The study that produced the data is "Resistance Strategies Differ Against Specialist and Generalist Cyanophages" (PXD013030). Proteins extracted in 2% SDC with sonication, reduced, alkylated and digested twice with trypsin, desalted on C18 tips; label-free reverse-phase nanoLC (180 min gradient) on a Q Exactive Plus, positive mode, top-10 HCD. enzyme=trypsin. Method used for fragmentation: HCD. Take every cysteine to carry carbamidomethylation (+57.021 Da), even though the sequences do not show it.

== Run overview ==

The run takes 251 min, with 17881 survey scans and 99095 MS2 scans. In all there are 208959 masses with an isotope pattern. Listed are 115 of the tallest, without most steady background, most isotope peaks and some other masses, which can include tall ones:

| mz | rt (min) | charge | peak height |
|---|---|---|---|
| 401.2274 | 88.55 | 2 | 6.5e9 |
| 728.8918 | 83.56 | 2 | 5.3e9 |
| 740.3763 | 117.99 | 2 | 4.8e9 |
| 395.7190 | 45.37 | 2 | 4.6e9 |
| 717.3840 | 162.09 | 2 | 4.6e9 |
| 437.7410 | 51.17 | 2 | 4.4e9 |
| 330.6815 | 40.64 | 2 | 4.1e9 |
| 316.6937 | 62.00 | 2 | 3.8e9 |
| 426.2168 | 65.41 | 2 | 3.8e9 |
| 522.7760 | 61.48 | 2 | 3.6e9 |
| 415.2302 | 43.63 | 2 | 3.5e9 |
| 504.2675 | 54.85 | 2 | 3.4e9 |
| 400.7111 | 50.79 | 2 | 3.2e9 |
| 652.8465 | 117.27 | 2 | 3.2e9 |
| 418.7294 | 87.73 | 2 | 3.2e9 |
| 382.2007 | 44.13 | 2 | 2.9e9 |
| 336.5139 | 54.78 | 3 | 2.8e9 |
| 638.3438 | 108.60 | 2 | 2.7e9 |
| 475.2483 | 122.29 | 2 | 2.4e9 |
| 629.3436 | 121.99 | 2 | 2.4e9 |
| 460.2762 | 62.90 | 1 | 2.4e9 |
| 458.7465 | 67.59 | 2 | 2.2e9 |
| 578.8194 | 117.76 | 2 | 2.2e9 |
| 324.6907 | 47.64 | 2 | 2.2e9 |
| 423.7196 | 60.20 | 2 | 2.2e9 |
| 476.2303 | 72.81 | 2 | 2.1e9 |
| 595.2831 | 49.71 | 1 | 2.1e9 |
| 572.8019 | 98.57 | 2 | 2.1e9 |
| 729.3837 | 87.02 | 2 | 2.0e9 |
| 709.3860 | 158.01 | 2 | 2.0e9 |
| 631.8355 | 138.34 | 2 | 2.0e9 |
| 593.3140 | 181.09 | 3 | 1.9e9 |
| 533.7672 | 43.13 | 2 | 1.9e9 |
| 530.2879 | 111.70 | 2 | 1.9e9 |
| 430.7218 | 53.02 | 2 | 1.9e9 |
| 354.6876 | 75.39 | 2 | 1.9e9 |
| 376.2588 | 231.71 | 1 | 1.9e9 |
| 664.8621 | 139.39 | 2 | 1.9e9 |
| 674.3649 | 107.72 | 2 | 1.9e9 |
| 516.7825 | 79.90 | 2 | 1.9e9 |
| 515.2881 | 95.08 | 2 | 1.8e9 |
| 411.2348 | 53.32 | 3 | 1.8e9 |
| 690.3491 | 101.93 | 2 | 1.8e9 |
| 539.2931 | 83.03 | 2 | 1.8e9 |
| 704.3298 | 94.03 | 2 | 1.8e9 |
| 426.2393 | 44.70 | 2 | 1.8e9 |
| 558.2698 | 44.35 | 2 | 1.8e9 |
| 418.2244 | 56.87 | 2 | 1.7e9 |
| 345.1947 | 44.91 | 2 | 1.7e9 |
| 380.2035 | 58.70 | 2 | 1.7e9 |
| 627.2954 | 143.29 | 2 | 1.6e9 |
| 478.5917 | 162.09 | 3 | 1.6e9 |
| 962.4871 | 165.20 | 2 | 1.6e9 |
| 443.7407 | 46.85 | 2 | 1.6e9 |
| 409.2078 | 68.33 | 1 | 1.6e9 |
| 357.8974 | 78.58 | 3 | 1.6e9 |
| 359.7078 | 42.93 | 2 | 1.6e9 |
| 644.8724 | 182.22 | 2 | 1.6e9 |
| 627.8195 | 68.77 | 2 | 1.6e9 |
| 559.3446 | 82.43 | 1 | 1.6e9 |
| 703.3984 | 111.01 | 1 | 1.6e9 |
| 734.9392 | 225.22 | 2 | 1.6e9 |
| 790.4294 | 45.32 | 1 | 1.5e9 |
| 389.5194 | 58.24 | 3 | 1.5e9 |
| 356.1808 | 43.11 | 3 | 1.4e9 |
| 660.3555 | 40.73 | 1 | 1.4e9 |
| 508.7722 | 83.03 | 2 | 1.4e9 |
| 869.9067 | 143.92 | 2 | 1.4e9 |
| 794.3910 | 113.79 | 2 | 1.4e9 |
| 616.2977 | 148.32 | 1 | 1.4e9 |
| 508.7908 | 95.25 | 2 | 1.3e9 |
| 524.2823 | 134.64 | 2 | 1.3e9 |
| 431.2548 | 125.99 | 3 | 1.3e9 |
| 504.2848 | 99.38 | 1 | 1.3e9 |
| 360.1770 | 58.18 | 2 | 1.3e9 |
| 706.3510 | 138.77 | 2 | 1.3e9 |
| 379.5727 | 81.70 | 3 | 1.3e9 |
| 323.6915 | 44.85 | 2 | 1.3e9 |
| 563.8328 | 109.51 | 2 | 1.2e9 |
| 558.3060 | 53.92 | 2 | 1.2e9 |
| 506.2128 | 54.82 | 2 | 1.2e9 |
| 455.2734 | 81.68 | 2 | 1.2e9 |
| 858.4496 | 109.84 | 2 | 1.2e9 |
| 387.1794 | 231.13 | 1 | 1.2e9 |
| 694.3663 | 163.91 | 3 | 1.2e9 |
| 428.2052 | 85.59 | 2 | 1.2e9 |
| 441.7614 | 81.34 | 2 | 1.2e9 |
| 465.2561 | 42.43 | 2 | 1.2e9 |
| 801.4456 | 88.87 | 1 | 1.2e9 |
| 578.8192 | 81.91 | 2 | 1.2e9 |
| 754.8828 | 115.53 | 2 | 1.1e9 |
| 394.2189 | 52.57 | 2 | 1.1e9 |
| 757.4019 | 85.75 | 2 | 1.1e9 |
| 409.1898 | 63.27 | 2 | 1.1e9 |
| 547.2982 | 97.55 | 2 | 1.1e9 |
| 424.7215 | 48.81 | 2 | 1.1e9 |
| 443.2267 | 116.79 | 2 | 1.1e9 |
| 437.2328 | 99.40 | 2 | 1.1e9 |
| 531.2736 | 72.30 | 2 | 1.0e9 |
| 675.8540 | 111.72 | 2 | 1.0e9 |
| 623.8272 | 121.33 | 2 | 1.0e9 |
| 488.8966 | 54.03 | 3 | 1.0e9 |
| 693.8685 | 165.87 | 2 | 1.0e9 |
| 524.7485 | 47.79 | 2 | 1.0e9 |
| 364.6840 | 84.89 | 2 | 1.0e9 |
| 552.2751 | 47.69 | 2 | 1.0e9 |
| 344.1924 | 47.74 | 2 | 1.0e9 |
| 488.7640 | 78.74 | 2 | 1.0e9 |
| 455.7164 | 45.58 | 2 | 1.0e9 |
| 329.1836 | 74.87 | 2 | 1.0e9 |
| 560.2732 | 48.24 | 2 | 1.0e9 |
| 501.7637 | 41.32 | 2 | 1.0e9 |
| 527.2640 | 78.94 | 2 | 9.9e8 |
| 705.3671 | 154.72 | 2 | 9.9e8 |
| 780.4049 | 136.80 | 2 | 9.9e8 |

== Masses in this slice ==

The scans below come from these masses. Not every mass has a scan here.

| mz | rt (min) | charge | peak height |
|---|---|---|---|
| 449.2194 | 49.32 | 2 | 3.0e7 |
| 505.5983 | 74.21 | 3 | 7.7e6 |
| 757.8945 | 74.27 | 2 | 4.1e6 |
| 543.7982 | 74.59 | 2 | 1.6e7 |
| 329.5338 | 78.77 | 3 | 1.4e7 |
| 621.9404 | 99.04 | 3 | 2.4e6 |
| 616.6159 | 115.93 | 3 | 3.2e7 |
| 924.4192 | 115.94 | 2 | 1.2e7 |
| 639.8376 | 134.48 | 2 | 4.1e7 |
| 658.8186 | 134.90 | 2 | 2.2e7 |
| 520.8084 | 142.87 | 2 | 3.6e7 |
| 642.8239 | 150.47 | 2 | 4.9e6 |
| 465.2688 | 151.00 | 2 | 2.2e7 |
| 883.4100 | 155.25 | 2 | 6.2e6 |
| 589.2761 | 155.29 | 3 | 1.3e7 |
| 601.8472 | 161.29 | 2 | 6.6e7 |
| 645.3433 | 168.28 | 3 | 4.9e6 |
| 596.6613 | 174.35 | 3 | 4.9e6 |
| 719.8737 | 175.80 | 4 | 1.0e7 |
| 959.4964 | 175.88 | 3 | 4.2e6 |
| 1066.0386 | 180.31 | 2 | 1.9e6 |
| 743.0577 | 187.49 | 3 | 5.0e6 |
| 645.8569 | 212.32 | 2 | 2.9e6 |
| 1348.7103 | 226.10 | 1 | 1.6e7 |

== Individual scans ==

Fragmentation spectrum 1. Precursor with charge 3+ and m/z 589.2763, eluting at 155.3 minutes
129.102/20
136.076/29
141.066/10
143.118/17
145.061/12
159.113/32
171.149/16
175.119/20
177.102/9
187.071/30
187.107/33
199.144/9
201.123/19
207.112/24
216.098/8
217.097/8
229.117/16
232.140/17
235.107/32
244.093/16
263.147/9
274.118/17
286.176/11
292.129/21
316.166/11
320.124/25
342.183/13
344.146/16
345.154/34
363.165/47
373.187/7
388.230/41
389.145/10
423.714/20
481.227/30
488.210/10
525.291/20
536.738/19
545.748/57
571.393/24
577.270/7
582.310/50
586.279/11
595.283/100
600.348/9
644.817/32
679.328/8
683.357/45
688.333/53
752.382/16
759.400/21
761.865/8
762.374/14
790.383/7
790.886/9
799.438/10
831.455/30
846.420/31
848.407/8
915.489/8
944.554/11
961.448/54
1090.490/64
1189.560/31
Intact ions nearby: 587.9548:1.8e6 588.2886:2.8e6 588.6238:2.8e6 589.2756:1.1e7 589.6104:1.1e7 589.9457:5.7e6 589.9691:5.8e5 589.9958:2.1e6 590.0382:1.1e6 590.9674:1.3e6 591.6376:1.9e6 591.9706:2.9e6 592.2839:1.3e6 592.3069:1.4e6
Ranking: {"AN[+0.9840]GFSVVEDYTGHGVGR": "high, 98%"}
Fragment matches:
136.08  imm. Y
159.11  internal SV-CO
171.15  internal VV-CO
175.12  y(1)
187.07  b(2)
187.11  internal SV
199.14  internal VV
201.12  internal VE-CO
207.11  internal FS-CO
216.10  a(3)
217.10  internal FS-H2O
229.12  internal VE
232.14  y(2)
235.11  internal FS
244.09  b(3)
263.15  y(5)^2
274.12  internal GFS-H2O
286.18  internal SVV
292.13  internal GFS
320.12  internal N[+0.9840]GF
342.18  y(7)^2
344.15  internal VED
388.23  y(4)
423.71  y(8)^2
481.23  y(9)^2
525.29  y(5)
536.74  y(10)-H2O^2
545.75  y(10)^2
582.31  y(6)
586.28  y(11)-H2O^2
595.28  y(11)^2
644.82  y(12)^2
679.33  y(13)-H2O^2
683.36  y(7)
688.33  y(13)^2
761.87  y(14)^2
790.38  y(15)^2
790.89  y(15)^2+i
846.42  y(8)
961.45  y(9)
1090.49  y(10)
1189.56  y(11)

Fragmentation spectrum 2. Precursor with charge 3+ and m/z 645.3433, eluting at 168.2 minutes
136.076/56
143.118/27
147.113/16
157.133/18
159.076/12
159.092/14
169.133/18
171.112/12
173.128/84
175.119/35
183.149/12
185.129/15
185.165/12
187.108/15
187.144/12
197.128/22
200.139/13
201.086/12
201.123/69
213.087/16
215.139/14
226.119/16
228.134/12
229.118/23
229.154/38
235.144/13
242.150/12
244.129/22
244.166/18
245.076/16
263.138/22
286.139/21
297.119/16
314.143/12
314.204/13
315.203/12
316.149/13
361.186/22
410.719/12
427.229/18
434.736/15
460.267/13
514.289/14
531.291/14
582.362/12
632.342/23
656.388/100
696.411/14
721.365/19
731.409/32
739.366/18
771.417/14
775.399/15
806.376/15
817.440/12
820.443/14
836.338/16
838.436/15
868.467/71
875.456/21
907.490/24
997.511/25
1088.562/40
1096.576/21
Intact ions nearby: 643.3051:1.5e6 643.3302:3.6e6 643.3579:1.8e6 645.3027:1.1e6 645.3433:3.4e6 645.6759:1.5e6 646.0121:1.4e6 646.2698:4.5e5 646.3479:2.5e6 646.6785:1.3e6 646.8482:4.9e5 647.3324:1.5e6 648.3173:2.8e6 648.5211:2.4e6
Ranking: {"QGQLPQSVVEPDPVWVR": "high, 99%"}
Fragment matches:
159.09  imm. W
175.12  y(1)
297.12  b(3)-NH3
314.14  b(3)
427.23  b(4)
434.74  y(7)^2
460.27  y(3)
656.39  y(5)
721.37  b(7)-H2O
739.37  b(7)
771.42  y(6)
838.44  b(8)
868.47  y(7)
997.51  y(8)
1096.58  y(9)

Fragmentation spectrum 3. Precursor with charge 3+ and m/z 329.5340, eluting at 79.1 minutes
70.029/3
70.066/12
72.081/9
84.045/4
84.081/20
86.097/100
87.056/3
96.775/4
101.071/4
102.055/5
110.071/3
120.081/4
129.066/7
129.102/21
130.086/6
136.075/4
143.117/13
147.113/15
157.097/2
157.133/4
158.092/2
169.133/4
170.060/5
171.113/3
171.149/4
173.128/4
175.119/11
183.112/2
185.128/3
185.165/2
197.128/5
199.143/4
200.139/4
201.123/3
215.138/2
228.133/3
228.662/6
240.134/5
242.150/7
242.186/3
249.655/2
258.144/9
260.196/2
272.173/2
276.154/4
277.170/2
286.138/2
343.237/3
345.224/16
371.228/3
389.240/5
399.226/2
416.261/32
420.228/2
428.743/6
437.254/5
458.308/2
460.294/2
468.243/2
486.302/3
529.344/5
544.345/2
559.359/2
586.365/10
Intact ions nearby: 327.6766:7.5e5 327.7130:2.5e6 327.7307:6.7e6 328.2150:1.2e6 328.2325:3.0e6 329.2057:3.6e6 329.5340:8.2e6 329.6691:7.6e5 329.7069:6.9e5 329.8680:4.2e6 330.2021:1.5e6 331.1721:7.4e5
Ranking: {"KLEGGEIIK": "high, 98%"}
Fragment matches:
84.05  imm. E-H2O
84.08  imm. K-NH3
86.10  imm. L/I
102.06  imm. E
129.10  y(1)-H2O
130.09  y(1)-NH3
147.11  y(1)
242.19  b(2)
260.20  y(2)
343.24  a(3)
371.23  b(3)
468.24  b(5)-NH3

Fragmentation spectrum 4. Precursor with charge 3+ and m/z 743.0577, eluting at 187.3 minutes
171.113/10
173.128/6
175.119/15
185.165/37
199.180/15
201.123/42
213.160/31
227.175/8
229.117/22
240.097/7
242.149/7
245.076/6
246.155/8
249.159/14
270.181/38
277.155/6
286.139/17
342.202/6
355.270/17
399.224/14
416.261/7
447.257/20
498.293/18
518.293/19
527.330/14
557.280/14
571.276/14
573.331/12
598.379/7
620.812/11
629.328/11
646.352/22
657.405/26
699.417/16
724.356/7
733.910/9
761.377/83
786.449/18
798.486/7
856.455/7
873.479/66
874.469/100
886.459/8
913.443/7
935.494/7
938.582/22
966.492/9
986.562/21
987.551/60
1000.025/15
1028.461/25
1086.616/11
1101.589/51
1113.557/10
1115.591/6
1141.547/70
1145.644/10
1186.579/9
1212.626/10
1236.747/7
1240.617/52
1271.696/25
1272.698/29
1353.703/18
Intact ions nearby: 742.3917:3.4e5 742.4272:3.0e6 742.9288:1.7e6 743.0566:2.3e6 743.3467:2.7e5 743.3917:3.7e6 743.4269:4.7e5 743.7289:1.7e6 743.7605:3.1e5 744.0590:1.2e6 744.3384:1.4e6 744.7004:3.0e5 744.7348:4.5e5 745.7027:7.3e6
Ranking: {"DLGGIERDDGLVLLDQAGGSVK": "high, 99%"}
Fragment matches:
171.11  internal LG
185.17  internal LV-CO
199.18  internal LL-CO
201.12  a(2)
213.16  internal LV
227.18  internal LL
229.12  b(2)
270.18  internal GLV
286.14  b(3)
342.20  internal LLD
447.26  y(5)
518.29  y(6)
571.28  b(11)^2
620.81  b(12)^2
629.33  y(7)-NH3
646.35  y(7)
724.36  b(7)-NH3
761.38  y(8)
856.46  y(9)-H2O
874.47  y(9)
886.46  y(17)^2
987.55  y(10)
1000.03  y(20)^2
1028.46  b(10)
1086.62  y(11)
1113.56  a(11)
1141.55  b(11)
1212.63  a(12)
1240.62  b(12)
1353.70  b(13)

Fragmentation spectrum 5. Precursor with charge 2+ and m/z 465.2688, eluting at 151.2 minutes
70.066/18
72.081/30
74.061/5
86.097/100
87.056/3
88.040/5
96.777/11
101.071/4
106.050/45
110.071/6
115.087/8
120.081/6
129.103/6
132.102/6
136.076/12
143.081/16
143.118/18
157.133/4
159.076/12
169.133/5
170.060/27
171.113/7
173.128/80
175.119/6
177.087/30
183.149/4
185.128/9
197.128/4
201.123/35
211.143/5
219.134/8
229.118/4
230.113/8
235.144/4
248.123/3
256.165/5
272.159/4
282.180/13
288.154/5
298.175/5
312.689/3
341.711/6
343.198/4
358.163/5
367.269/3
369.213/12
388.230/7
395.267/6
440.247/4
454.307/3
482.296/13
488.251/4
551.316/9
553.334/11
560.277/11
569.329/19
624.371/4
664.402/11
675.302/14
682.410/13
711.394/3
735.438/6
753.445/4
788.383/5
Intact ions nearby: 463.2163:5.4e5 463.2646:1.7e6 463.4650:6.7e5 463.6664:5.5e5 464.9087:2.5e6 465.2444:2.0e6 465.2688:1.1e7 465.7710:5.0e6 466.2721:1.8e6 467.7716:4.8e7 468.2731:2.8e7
Ranking: {"TVSPLALAAS": "high, 99%"}
Fragment matches:
70.07  imm. P
72.08  imm. V
74.06  a(1)
86.10  imm. L/I
88.04  y(1)-H2O
106.05  y(1)
115.09  internal AA-CO
143.08  internal AA
157.13  internal LA-CO
159.08  y(2)-H2O
173.13  a(2)
177.09  y(2)
183.15  internal PL-CO
185.13  internal LA
201.12  b(2)
211.14  internal PL
230.11  y(3)-H2O
248.12  y(3)
256.17  internal ALA
282.18  internal PLA
288.15  b(3)
298.18  internal SPL
343.20  y(4)-H2O
369.21  internal SPLA
395.27  internal PLAL
551.32  b(6)-H2O
569.33  b(6)
624.37  y(7)-H2O
664.40  b(7)-H2O
682.41  b(7)
711.39  y(8)-H2O
735.44  b(8)-H2O
753.45  b(8)

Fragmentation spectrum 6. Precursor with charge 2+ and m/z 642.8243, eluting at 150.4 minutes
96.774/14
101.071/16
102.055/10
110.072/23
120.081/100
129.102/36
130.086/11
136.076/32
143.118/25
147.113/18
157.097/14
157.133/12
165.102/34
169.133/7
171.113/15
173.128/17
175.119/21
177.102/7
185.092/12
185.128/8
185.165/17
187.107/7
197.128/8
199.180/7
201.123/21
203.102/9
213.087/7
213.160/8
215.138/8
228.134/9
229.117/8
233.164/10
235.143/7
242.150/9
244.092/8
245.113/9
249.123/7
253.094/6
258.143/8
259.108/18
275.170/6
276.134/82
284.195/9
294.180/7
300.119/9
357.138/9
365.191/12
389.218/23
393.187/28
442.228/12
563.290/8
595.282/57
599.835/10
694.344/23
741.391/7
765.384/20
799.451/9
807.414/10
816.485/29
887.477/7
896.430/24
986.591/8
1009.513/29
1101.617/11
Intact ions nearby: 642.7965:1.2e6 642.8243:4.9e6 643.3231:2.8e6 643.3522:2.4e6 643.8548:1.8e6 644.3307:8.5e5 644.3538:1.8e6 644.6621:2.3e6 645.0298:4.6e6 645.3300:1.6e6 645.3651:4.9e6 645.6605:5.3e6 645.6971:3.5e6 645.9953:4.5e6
Ranking: {"FQLMAVPTGHPS": "high, 99%"}
Fragment matches:
101.07  imm. Q
110.07  imm. H
120.08  imm. F
185.09  y(2)-H2O
203.10  y(2)
259.11  b(2)-NH3
276.13  b(2)
389.22  b(3)
393.19  internal PTGH
595.28  y(6)
694.34  y(7)
765.38  y(8)
896.43  y(9)
1009.51  y(10)

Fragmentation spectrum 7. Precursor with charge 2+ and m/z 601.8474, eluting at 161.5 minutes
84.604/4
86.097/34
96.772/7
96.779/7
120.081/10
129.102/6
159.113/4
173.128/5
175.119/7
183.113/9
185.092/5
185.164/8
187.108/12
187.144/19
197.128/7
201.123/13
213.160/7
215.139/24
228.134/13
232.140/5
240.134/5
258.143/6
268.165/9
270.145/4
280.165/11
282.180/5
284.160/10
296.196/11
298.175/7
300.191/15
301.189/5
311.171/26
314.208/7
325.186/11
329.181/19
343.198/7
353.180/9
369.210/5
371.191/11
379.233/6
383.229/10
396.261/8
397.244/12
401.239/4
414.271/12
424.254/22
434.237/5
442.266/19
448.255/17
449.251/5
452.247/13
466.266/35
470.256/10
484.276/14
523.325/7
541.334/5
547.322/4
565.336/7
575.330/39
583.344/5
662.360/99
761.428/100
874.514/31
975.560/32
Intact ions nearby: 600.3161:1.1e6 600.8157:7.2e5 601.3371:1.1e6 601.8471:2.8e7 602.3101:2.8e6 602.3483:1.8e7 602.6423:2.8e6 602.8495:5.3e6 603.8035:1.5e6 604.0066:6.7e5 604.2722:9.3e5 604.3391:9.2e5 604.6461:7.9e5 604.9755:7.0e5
Ranking: {"AGVTLVSPFVGR": "high, 99%"}
Fragment matches:
86.10  imm. L/I
120.08  imm. F
159.11  internal VS-CO
173.13  internal VT-CO
175.12  y(1)
183.11  internal VT-H2O
185.09  internal SP
185.16  internal LV-CO
187.11  internal VS
187.14  internal TL-CO
197.13  internal TL-H2O
201.12  internal VT
213.16  internal LV
215.14  internal TL
228.13  b(3)
232.14  y(2)
240.13  internal GVT-H2O
258.14  internal GVT
282.18  internal LVS-H2O
284.16  internal VSP
296.20  internal VTL-H2O
300.19  internal LVS
301.19  a(4)
311.17  b(4)-H2O
314.21  internal VTL
329.18  b(4)
397.24  internal LVSP
401.24  internal TLVS
414.27  a(5)
424.25  b(5)-H2O
442.27  b(5)
523.33  b(6)-H2O
541.33  b(6)
575.33  y(5)
662.36  y(6)
761.43  y(7)
874.51  y(8)
975.56  y(9)

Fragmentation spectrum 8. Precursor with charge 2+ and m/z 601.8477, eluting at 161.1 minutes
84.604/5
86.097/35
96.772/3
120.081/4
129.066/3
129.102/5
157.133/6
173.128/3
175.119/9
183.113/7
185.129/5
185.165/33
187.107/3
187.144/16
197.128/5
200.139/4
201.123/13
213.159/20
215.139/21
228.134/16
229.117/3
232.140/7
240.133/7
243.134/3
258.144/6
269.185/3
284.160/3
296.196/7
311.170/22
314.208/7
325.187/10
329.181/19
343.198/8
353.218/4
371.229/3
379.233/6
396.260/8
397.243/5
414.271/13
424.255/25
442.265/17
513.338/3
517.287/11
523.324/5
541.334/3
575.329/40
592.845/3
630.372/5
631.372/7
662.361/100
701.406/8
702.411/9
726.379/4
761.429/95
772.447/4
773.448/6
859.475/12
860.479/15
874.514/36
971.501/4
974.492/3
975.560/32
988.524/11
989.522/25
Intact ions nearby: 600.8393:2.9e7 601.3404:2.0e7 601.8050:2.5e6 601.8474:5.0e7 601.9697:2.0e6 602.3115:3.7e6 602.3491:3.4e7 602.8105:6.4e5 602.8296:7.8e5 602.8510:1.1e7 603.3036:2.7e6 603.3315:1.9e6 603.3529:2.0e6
The same precursor as scan 7 and at about the same time. Shared peaks include that scan's b(6), y(1), y(2), y(5), y(6), y(7), y(8) and y(9).
Ranking: {"AGVTLVSPFVGR": "high, 99%"}
Fragment matches:
86.10  imm. L/I
120.08  imm. F
129.07  b(2)
173.13  internal VT-CO
175.12  y(1)
183.11  internal VT-H2O
185.17  internal LV-CO
187.11  internal VS
187.14  internal TL-CO
197.13  internal TL-H2O
200.14  a(3)
201.12  internal VT
213.16  internal LV
215.14  internal TL
228.13  b(3)
232.14  y(2)
240.13  internal GVT-H2O
258.14  internal GVT
284.16  internal VSP
296.20  internal VTL-H2O
311.17  b(4)-H2O
314.21  internal VTL
329.18  b(4)
371.23  internal GVTL
397.24  internal LVSP
414.27  a(5)
424.26  b(5)-H2O
442.27  b(5)
513.34  a(6)
523.32  b(6)-H2O
541.33  b(6)
575.33  y(5)
592.85  precursor-H2O^2
662.36  y(6)
761.43  y(7)
874.51  y(8)
975.56  y(9)

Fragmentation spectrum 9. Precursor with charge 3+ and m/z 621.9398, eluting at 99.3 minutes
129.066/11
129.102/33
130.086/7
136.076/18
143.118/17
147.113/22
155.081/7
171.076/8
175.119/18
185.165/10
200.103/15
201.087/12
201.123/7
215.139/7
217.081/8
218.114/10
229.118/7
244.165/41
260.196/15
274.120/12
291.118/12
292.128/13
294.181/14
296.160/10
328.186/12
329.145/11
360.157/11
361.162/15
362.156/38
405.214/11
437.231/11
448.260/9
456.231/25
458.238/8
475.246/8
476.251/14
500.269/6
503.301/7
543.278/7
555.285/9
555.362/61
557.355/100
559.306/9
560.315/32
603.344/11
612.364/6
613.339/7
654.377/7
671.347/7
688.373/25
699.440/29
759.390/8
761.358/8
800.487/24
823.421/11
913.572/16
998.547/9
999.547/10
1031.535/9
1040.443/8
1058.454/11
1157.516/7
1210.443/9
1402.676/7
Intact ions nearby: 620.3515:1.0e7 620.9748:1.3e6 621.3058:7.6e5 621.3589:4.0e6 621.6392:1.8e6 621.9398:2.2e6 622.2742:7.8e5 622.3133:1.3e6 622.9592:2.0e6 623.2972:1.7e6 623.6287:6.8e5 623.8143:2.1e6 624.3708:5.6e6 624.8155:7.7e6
Ranking: {"GFM[+15.9949]HQEDYDAVVSGHR": "low, 60%"}
Fragment matches:
136.08  imm. Y
175.12  y(1)
456.23  y(4)
654.38  y(6)
823.42  y(8)-NH3
1210.44  b(10)

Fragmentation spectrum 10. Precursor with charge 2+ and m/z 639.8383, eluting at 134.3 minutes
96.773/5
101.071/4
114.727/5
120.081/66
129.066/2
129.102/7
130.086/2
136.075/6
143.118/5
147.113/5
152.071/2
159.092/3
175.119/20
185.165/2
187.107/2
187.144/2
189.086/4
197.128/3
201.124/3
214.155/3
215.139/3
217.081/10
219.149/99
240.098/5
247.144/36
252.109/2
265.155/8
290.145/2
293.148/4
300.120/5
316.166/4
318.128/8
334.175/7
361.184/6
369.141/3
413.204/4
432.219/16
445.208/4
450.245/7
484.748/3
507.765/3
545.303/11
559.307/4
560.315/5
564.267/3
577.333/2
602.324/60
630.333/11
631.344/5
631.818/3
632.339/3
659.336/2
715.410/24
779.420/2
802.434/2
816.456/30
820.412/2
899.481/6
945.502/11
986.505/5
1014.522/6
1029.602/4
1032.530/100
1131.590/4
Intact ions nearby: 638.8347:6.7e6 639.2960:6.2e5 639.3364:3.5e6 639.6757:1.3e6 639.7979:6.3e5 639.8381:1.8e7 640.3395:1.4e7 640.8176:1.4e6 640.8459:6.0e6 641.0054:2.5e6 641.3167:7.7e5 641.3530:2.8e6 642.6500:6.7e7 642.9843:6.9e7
Ranking: {"FVSETLGLAADR": "high, 99%"}
Fragment matches:
120.08  imm. F
175.12  y(1)
187.11  internal VS
187.14  internal TL-CO
189.09  internal SE-CO
197.13  internal TL-H2O
215.14  internal TL
217.08  internal SE
219.15  a(2)
247.14  b(2)
290.15  y(2)
300.12  internal SET-H2O
316.17  b(3)-H2O
318.13  internal SET
334.18  b(3)
361.18  y(3)
432.22  y(4)
445.21  b(4)-H2O
507.77  y(10)-H2O^2
545.30  y(5)
564.27  b(5)
602.32  y(6)
659.34  b(6)-H2O
715.41  y(7)
816.46  y(8)
945.50  y(9)
1014.52  y(10)-H2O
1032.53  y(10)
1131.59  y(11)

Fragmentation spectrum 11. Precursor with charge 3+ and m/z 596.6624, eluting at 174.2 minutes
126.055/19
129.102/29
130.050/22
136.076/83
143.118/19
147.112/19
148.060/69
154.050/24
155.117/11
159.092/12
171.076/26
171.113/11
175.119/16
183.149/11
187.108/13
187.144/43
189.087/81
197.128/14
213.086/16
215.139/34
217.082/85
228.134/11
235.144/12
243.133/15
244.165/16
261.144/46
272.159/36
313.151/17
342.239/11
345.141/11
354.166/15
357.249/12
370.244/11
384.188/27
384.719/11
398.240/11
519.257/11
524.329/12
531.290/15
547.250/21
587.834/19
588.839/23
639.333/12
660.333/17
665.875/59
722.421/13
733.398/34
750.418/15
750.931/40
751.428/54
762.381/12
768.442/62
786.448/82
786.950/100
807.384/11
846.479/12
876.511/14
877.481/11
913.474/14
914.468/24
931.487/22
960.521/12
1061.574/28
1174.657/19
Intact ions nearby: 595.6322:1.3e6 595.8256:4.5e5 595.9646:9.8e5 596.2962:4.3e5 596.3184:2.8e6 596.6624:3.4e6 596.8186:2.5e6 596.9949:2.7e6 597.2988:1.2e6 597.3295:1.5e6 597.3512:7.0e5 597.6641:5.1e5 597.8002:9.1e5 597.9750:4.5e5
Ranking: {"SEAGLGVITNLGERFPK": "high, 99%"}
Fragment matches:
129.10  y(1)-H2O
147.11  y(1)
189.09  a(2)
217.08  b(2)
228.13  internal GLG
244.17  y(2)
345.14  b(4)
531.29  y(9)^2
587.83  y(10)^2
665.88  y(12)^2
722.42  y(13)^2
733.40  y(6)
750.93  y(14)^2
751.43  y(14)^2+i
786.45  y(15)^2
786.95  y(15)^2+i
846.48  y(7)
960.52  y(8)
1061.57  y(9)
1174.66  y(10)

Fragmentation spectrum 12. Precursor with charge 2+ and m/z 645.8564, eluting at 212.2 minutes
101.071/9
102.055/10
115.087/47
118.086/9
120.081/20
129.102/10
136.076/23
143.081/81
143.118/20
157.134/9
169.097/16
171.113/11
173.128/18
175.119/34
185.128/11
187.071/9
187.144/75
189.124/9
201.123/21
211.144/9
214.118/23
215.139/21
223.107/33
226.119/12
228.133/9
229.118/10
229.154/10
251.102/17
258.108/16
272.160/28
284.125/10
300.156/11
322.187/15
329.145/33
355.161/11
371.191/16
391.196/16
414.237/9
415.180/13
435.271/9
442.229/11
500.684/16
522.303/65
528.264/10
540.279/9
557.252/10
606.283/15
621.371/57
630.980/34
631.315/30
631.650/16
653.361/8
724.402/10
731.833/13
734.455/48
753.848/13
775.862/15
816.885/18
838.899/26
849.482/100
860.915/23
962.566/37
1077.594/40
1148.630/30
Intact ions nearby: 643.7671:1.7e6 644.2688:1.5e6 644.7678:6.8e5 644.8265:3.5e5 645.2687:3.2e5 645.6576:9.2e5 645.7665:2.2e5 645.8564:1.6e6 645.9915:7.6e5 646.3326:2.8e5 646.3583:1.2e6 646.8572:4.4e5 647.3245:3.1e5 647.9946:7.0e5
Ranking: {"AAADLDLVSLFR": "high, 99%"}
Fragment matches:
115.09  a(2)
120.08  imm. F
143.08  b(2)
173.13  internal SL-CO
175.12  y(1)
187.07  internal AD
201.12  internal SL
214.12  b(3)
229.12  internal DL
258.11  internal AAD
300.16  internal ADL
322.19  y(2)
329.15  b(4)
371.19  internal AADL
414.24  a(5)
415.18  internal ADLD
435.27  y(3)
442.23  b(5)
522.30  y(4)
557.25  b(6)
621.37  y(5)
734.46  y(6)
849.48  y(7)
962.57  y(8)
1077.59  y(9)
1148.63  y(10)

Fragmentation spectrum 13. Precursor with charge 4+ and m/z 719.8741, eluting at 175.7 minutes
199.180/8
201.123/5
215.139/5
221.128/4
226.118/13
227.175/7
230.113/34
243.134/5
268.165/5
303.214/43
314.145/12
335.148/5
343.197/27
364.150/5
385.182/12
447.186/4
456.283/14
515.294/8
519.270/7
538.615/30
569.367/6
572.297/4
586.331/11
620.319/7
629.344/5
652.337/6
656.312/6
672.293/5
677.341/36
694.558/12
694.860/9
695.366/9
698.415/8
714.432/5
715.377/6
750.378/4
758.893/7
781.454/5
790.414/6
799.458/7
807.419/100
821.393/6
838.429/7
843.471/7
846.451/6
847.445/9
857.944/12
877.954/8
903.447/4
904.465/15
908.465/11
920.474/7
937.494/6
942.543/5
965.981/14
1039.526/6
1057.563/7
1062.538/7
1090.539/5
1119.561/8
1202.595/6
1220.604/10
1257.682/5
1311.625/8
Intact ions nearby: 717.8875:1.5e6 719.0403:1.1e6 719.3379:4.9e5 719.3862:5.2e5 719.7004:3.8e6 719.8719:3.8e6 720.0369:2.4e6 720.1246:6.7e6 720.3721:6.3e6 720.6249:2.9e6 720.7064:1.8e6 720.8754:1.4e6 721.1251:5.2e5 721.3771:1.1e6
Ranking: {"TQLILETFDTTPQMTVDVEKAPDKR": "high, 99%"}
Fragment matches:
199.18  internal LI-CO
201.12  internal TV
215.14  internal LE-CO
226.12  internal PQ
227.18  internal LI
230.11  b(2)
243.13  internal LE
303.21  y(2)
343.20  b(3)
364.15  internal TFD
456.28  b(4)
515.29  y(4)
538.62  y(14)^3
569.37  b(5)
572.30  y(15)^3
586.33  y(5)
629.34  y(11)^2
694.86  y(12)^2
695.37  y(12)^2+i
698.42  b(6)
714.43  y(6)
715.38  precursor-H2O^4
750.38  y(13)-NH3^2
758.89  y(13)^2
781.45  b(7)-H2O
799.46  b(7)
807.42  y(14)^2
843.47  y(7)
857.94  y(15)^2
908.47  y(16)^2
942.54  y(8)
965.98  y(17)^2
1039.53  y(18)^2
1057.56  y(9)
1202.60  y(21)-NH3^2
1257.68  y(11)

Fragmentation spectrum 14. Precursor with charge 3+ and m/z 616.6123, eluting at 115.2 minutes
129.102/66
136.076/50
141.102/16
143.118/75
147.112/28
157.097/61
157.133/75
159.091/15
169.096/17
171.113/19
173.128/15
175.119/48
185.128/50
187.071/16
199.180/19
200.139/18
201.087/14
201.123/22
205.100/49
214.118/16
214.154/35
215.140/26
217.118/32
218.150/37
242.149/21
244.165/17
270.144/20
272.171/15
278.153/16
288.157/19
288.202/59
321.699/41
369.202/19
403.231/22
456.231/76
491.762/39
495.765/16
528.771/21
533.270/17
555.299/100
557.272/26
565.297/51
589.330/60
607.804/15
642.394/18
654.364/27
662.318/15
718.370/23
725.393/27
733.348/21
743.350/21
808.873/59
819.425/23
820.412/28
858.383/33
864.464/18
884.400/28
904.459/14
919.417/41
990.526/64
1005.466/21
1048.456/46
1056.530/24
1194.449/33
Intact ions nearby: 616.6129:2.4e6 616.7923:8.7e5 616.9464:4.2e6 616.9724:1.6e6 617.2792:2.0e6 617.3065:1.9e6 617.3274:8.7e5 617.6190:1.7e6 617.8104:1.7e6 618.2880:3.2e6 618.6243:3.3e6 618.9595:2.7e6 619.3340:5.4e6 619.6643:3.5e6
Ranking: {"GFMHQEDYDAVVSGHR": "fairly high, 90%"}
Fragment matches:
136.08  imm. Y
175.12  y(1)
278.15  y(5)^2
369.20  y(3)
456.23  y(4)
555.30  y(5)
654.36  y(6)
1194.45  b(10)

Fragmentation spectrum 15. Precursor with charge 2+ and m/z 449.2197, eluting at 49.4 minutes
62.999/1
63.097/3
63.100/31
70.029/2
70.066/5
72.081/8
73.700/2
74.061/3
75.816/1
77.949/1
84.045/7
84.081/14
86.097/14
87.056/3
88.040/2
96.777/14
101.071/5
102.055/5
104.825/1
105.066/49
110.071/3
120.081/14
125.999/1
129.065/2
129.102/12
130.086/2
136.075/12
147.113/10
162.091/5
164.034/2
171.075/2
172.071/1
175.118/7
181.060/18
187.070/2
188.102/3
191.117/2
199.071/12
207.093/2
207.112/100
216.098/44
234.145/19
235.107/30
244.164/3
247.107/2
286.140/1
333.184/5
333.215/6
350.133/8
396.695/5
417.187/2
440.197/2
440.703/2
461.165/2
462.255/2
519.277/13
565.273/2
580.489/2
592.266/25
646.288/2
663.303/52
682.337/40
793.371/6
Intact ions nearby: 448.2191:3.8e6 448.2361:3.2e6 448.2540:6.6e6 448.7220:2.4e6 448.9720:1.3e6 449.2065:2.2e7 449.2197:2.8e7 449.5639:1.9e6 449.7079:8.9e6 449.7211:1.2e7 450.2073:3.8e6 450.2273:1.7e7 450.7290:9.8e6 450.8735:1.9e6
Ranking: {"SQYGEVSK": "high, 99%"}
Fragment matches:
72.08  imm. V
84.05  imm. E-H2O
84.08  imm. K-NH3
101.07  imm. Q
102.06  imm. E
129.10  y(1)-H2O
130.09  y(1)-NH3
136.08  imm. Y
147.11  y(1)
188.10  a(2)
199.07  b(2)-NH3
216.10  b(2)
234.15  y(2)
286.14  internal GEV
333.22  y(3)
350.13  internal YGE
396.70  y(7)-H2O^2
440.70  precursor-NH3^2
462.26  y(4)
519.28  y(5)
646.29  b(6)-H2O
682.34  y(6)
793.37  y(7)-NH3

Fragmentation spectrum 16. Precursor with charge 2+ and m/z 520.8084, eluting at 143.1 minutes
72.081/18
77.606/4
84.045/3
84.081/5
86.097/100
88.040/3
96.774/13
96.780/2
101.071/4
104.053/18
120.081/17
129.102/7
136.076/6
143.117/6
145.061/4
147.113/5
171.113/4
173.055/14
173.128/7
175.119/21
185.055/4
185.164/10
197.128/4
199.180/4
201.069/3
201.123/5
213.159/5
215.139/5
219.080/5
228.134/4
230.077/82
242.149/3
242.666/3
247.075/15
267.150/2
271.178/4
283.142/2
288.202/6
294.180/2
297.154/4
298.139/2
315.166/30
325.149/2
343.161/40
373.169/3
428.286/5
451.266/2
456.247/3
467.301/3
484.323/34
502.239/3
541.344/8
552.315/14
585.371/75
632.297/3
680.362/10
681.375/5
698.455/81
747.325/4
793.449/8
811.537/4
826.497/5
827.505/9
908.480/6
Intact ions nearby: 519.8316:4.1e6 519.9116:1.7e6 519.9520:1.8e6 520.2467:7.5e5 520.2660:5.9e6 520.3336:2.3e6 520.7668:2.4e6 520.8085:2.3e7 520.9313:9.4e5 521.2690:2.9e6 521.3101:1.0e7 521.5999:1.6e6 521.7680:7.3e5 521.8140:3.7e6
Ranking: {"DGGLITPVLR": "high, 99%"}
Fragment matches:
72.08  imm. V
86.10  imm. L/I
88.04  a(1)
143.12  internal GL-CO
145.06  a(2)
171.11  internal GL
173.06  b(2)
175.12  y(1)
185.16  internal VL-CO
197.13  internal PV
213.16  internal VL
215.14  internal IT
228.13  internal GGL
230.08  b(3)
271.18  y(2)-NH3
288.20  y(2)
315.17  a(4)
325.15  b(4)-H2O
343.16  b(4)
456.25  b(5)
467.30  y(4)-NH3
484.32  y(4)
585.37  y(5)
698.46  y(6)
811.54  y(7)

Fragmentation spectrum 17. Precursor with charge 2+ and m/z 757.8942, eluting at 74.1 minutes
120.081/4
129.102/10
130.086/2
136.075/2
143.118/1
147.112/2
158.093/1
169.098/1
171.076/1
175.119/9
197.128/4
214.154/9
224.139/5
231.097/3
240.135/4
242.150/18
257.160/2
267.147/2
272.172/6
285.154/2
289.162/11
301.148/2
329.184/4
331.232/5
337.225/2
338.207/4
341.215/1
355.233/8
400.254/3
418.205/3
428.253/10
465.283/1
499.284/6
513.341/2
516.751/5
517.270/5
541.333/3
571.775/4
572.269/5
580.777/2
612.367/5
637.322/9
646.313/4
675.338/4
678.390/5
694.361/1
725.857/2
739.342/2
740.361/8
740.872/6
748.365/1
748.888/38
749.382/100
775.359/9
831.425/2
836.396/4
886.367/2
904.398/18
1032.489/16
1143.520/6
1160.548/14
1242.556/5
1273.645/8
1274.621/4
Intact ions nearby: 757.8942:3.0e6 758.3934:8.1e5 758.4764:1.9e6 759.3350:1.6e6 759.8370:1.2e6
Ranking: {"QLIQKEEEVENR": "high, 99%"}
Fragment matches:
158.09  y(1)-NH3
175.12  y(1)
214.15  a(2)
224.14  b(2)-H2O
242.15  b(2)
257.16  internal QK
289.16  y(2)
337.23  b(3)-H2O
338.21  b(3)-NH3
355.23  b(3)
418.21  y(3)
465.28  b(4)-H2O
499.28  internal IQKE
516.75  y(8)^2
517.27  y(4)
571.78  y(9)-H2O^2
572.27  y(9)-NH3^2
580.78  y(9)^2
637.32  y(10)^2
646.31  y(5)
748.89  precursor-H2O^2
749.38  precursor-NH3^2
775.36  y(6)
904.40  y(7)
1032.49  y(8)
1143.52  y(9)-NH3
1160.55  y(9)
1273.65  y(10)

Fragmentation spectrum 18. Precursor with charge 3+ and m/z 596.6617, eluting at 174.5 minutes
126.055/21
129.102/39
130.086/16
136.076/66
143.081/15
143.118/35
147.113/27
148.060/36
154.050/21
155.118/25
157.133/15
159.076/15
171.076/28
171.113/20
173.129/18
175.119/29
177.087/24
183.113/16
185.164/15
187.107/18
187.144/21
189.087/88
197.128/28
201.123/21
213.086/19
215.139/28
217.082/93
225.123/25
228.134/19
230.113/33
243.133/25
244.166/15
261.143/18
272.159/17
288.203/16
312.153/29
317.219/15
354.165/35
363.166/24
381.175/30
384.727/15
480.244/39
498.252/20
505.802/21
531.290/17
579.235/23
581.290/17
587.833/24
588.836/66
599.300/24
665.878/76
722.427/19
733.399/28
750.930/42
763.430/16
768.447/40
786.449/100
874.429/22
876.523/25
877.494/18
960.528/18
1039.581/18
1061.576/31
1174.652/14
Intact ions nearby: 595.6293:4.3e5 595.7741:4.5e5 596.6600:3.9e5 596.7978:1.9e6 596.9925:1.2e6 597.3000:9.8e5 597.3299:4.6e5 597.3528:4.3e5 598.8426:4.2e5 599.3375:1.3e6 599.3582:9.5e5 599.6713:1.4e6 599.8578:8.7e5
The same precursor as scan 11 and at about the same time. The peaks in common include that scan's y(8), y(9), y(9)^2, y(10), y(10)^2, y(12)^2, y(14)^2 and y(15)^2.
Ranking: {"SEAGLGVITNLGERFPK": "high, 99%"}
Fragment matches:
129.10  y(1)-H2O
130.09  y(1)-NH3
147.11  y(1)
189.09  a(2)
217.08  b(2)
228.13  internal GLG
244.17  y(2)
531.29  y(9)^2
587.83  y(10)^2
665.88  y(12)^2
733.40  y(6)
750.93  y(14)^2
786.45  y(15)^2
960.53  y(8)
1061.58  y(9)
1174.65  y(10)

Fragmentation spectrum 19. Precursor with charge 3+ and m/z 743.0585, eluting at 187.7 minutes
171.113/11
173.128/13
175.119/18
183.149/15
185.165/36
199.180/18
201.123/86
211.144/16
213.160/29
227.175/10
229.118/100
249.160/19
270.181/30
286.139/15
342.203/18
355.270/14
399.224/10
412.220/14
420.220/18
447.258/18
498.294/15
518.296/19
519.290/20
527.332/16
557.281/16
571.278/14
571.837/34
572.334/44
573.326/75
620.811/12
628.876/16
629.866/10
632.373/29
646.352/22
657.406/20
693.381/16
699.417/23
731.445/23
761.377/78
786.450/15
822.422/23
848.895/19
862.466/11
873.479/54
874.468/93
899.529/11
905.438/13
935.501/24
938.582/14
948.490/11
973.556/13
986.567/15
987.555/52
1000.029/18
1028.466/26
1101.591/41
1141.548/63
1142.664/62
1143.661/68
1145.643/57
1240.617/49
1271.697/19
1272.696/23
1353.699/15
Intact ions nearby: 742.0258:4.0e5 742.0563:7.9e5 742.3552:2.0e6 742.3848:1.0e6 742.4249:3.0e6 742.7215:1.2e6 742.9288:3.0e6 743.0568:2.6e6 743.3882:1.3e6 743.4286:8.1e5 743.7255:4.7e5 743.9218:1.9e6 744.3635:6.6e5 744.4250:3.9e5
The same precursor as scan 4 and at about the same time. The peaks in common include scan 4's b(13), y(5), y(6), y(7), y(8), y(9), y(10) and y(20)^2.
Ranking: {"DLGGIERDDGLVLLDQAGGSVK": "high, 99%"}
Fragment matches:
201.12  a(2)
229.12  b(2)
270.18  internal GLV
286.14  b(3)
342.20  internal LLD
447.26  y(5)
518.30  y(6)
571.28  b(11)^2
620.81  b(12)^2
646.35  y(7)
761.38  y(8)
874.47  y(9)
987.56  y(10)
1000.03  y(20)^2
1028.47  b(10)
1141.55  b(11)
1240.62  b(12)
1353.70  b(13)

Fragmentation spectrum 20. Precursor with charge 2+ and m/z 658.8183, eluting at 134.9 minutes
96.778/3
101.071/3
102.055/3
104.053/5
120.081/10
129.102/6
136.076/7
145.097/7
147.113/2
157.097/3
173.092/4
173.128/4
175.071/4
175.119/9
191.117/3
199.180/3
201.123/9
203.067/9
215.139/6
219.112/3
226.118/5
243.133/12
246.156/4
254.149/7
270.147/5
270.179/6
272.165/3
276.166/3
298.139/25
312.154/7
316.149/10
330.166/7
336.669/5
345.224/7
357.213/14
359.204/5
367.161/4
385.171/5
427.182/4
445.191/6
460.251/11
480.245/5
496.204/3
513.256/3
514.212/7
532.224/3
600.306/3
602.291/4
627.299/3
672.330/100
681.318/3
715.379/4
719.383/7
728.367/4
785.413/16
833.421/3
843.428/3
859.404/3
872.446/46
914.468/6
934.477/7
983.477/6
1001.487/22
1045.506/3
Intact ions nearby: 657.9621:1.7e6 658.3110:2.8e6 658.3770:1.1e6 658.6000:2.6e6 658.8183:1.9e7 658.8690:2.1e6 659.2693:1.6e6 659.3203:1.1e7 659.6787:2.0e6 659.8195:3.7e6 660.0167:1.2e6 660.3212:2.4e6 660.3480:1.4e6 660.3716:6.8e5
Ranking: {"EVDLMQDVNPR with an M+1 precursor": "low, 40%"}
Fragment matches:
101.07  imm. Q
102.06  a(1)
104.05  imm. M
175.12  y(1)
201.12  a(2)
316.15  a(3)
600.31  y(5)
728.37  y(6)
859.40  y(7)

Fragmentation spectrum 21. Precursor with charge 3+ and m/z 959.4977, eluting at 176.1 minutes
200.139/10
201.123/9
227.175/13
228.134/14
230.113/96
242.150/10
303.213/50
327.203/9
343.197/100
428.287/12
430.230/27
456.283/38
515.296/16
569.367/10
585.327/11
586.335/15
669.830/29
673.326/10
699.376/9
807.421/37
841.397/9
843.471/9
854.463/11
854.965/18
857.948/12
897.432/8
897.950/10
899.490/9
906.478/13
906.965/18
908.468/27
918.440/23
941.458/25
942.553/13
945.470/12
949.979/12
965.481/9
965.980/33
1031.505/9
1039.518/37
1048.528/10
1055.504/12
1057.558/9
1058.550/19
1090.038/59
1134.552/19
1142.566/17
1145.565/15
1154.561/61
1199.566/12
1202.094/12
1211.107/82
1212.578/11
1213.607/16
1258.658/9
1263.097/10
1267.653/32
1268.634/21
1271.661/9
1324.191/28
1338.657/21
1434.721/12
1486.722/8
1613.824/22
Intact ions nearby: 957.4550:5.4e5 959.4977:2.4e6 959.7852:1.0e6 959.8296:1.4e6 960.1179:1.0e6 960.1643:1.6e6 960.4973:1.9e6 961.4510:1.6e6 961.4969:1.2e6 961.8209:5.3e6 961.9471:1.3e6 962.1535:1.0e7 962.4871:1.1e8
Same neutral mass as scan 13, in a different charge state and at about the same time. The peaks in common include scan 13's y(5), y(7), y(9), y(14)^2, y(15)^2, y(16)^2, y(17)^2 and y(18)^2.
Ranking: {"TQLILETFDTTPQMTVDVEKAPDKR": "high, 99%"}
Fragment matches:
200.14  internal KA
201.12  internal TV
227.18  internal LI
230.11  b(2)
242.15  internal QL
303.21  y(2)
343.20  b(3)
428.29  a(4)
456.28  b(4)
515.30  y(4)
569.37  b(5)
586.34  y(5)
807.42  y(14)^2
843.47  y(7)
857.95  y(15)^2
908.47  y(16)^2
965.98  y(17)^2
1039.52  y(18)^2
1057.56  y(9)
1090.04  y(19)^2
1145.57  b(10)-NH3
1154.56  y(20)^2
1202.09  y(21)-H2O^2
1211.11  y(21)^2
1258.66  y(22)-H2O^2
1267.65  y(22)^2
1324.19  y(23)^2
1613.82  y(14)

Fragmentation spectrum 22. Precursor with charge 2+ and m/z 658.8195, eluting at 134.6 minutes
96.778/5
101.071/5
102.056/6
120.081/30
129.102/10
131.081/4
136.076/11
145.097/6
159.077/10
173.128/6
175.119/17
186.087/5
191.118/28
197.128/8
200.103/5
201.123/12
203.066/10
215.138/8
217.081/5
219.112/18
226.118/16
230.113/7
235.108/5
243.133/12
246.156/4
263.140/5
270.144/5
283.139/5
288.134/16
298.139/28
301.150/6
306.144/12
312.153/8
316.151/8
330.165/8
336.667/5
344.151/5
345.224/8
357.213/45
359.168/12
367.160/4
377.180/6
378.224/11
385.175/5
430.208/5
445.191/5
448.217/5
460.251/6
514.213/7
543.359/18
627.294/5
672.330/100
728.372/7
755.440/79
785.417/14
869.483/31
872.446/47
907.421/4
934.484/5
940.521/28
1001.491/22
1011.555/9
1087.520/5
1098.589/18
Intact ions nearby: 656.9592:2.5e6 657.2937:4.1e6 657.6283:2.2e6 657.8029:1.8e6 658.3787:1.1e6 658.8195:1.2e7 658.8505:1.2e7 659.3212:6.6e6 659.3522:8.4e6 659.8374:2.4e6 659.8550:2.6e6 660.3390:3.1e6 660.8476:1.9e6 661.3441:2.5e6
Ranking: {"EVDLMQDVNPR with an M+1 precursor": "medium, 70%"}
Fragment matches:
101.07  imm. Q
102.06  a(1)
175.12  y(1)
201.12  a(2)
316.15  a(3)
430.21  y(7)^2
728.37  y(6)
1087.52  y(9)

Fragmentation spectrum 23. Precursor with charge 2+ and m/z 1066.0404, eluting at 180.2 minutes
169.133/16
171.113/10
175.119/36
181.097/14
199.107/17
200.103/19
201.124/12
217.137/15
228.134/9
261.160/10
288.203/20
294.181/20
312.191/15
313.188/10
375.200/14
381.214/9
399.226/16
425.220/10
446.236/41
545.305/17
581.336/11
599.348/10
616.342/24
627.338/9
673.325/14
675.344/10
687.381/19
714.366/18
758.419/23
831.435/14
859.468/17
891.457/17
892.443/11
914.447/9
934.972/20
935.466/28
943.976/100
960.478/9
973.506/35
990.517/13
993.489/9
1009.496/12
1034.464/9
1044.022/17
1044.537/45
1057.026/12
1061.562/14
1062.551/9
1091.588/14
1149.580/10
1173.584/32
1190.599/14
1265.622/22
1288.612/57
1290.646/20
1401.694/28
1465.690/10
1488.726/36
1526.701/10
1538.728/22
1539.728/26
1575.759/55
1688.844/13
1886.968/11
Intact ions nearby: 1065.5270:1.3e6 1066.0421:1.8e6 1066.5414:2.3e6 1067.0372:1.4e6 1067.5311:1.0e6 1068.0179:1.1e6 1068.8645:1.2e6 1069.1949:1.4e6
Ranking: {"LMPTLSSLDEANTAAAVAAER": "high, 99%"}
Fragment matches:
171.11  internal AV
175.12  y(1)
181.10  internal PT-H2O
199.11  internal PT
201.12  internal LS
217.14  a(2)
294.18  internal PTL-H2O
312.19  internal PTL
313.19  internal AAAV
375.20  y(3)
399.23  internal PTLS
425.22  b(4)-H2O
446.24  y(4)
545.31  y(5)
616.34  y(6)
687.38  y(7)
758.42  y(8)
859.47  y(9)
934.97  y(19)-H2O^2
935.47  y(19)-NH3^2
943.98  y(19)^2
973.51  y(10)
1009.50  y(20)^2
1044.54  y(11)
1057.03  precursor-H2O^2
1173.58  y(12)
1288.61  y(13)
1401.69  y(14)
1488.73  y(15)
1575.76  y(16)
1688.84  y(17)

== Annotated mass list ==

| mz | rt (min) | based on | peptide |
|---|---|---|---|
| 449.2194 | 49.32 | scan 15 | SQYGEVSK |
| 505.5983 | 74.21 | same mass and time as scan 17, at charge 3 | QLIQKEEEVENR |
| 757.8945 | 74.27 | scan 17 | QLIQKEEEVENR |
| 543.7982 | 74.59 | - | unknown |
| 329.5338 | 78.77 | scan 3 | KLEGGEIIK |
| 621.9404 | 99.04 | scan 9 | GFM[+15.9949]HQEDYDAVVSGHR (uncertain) |
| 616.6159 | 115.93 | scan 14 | GFMHQEDYDAVVSGHR |
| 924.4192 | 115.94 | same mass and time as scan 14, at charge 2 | GFMHQEDYDAVVSGHR |
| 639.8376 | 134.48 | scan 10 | FVSETLGLAADR |
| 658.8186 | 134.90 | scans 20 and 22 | EVDLMQDVNPR with an M+1 precursor (uncertain) |
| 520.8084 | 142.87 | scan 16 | DGGLITPVLR |
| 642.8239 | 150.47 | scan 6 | FQLMAVPTGHPS |
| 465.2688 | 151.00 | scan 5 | TVSPLALAAS |
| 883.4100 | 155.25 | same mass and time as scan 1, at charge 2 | AN[+0.9840]GFSVVEDYTGHGVGR |
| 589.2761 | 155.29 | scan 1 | AN[+0.9840]GFSVVEDYTGHGVGR |
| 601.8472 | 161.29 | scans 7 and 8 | AGVTLVSPFVGR |
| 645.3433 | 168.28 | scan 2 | QGQLPQSVVEPDPVWVR |
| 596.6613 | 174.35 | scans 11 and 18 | SEAGLGVITNLGERFPK |
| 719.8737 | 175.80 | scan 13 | TQLILETFDTTPQMTVDVEKAPDKR |
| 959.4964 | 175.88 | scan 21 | TQLILETFDTTPQMTVDVEKAPDKR |
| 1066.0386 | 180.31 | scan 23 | LMPTLSSLDEANTAAAVAAER |
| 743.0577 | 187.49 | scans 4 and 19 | DLGGIERDDGLVLLDQAGGSVK |
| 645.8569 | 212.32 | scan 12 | AAADLDLVSLFR |
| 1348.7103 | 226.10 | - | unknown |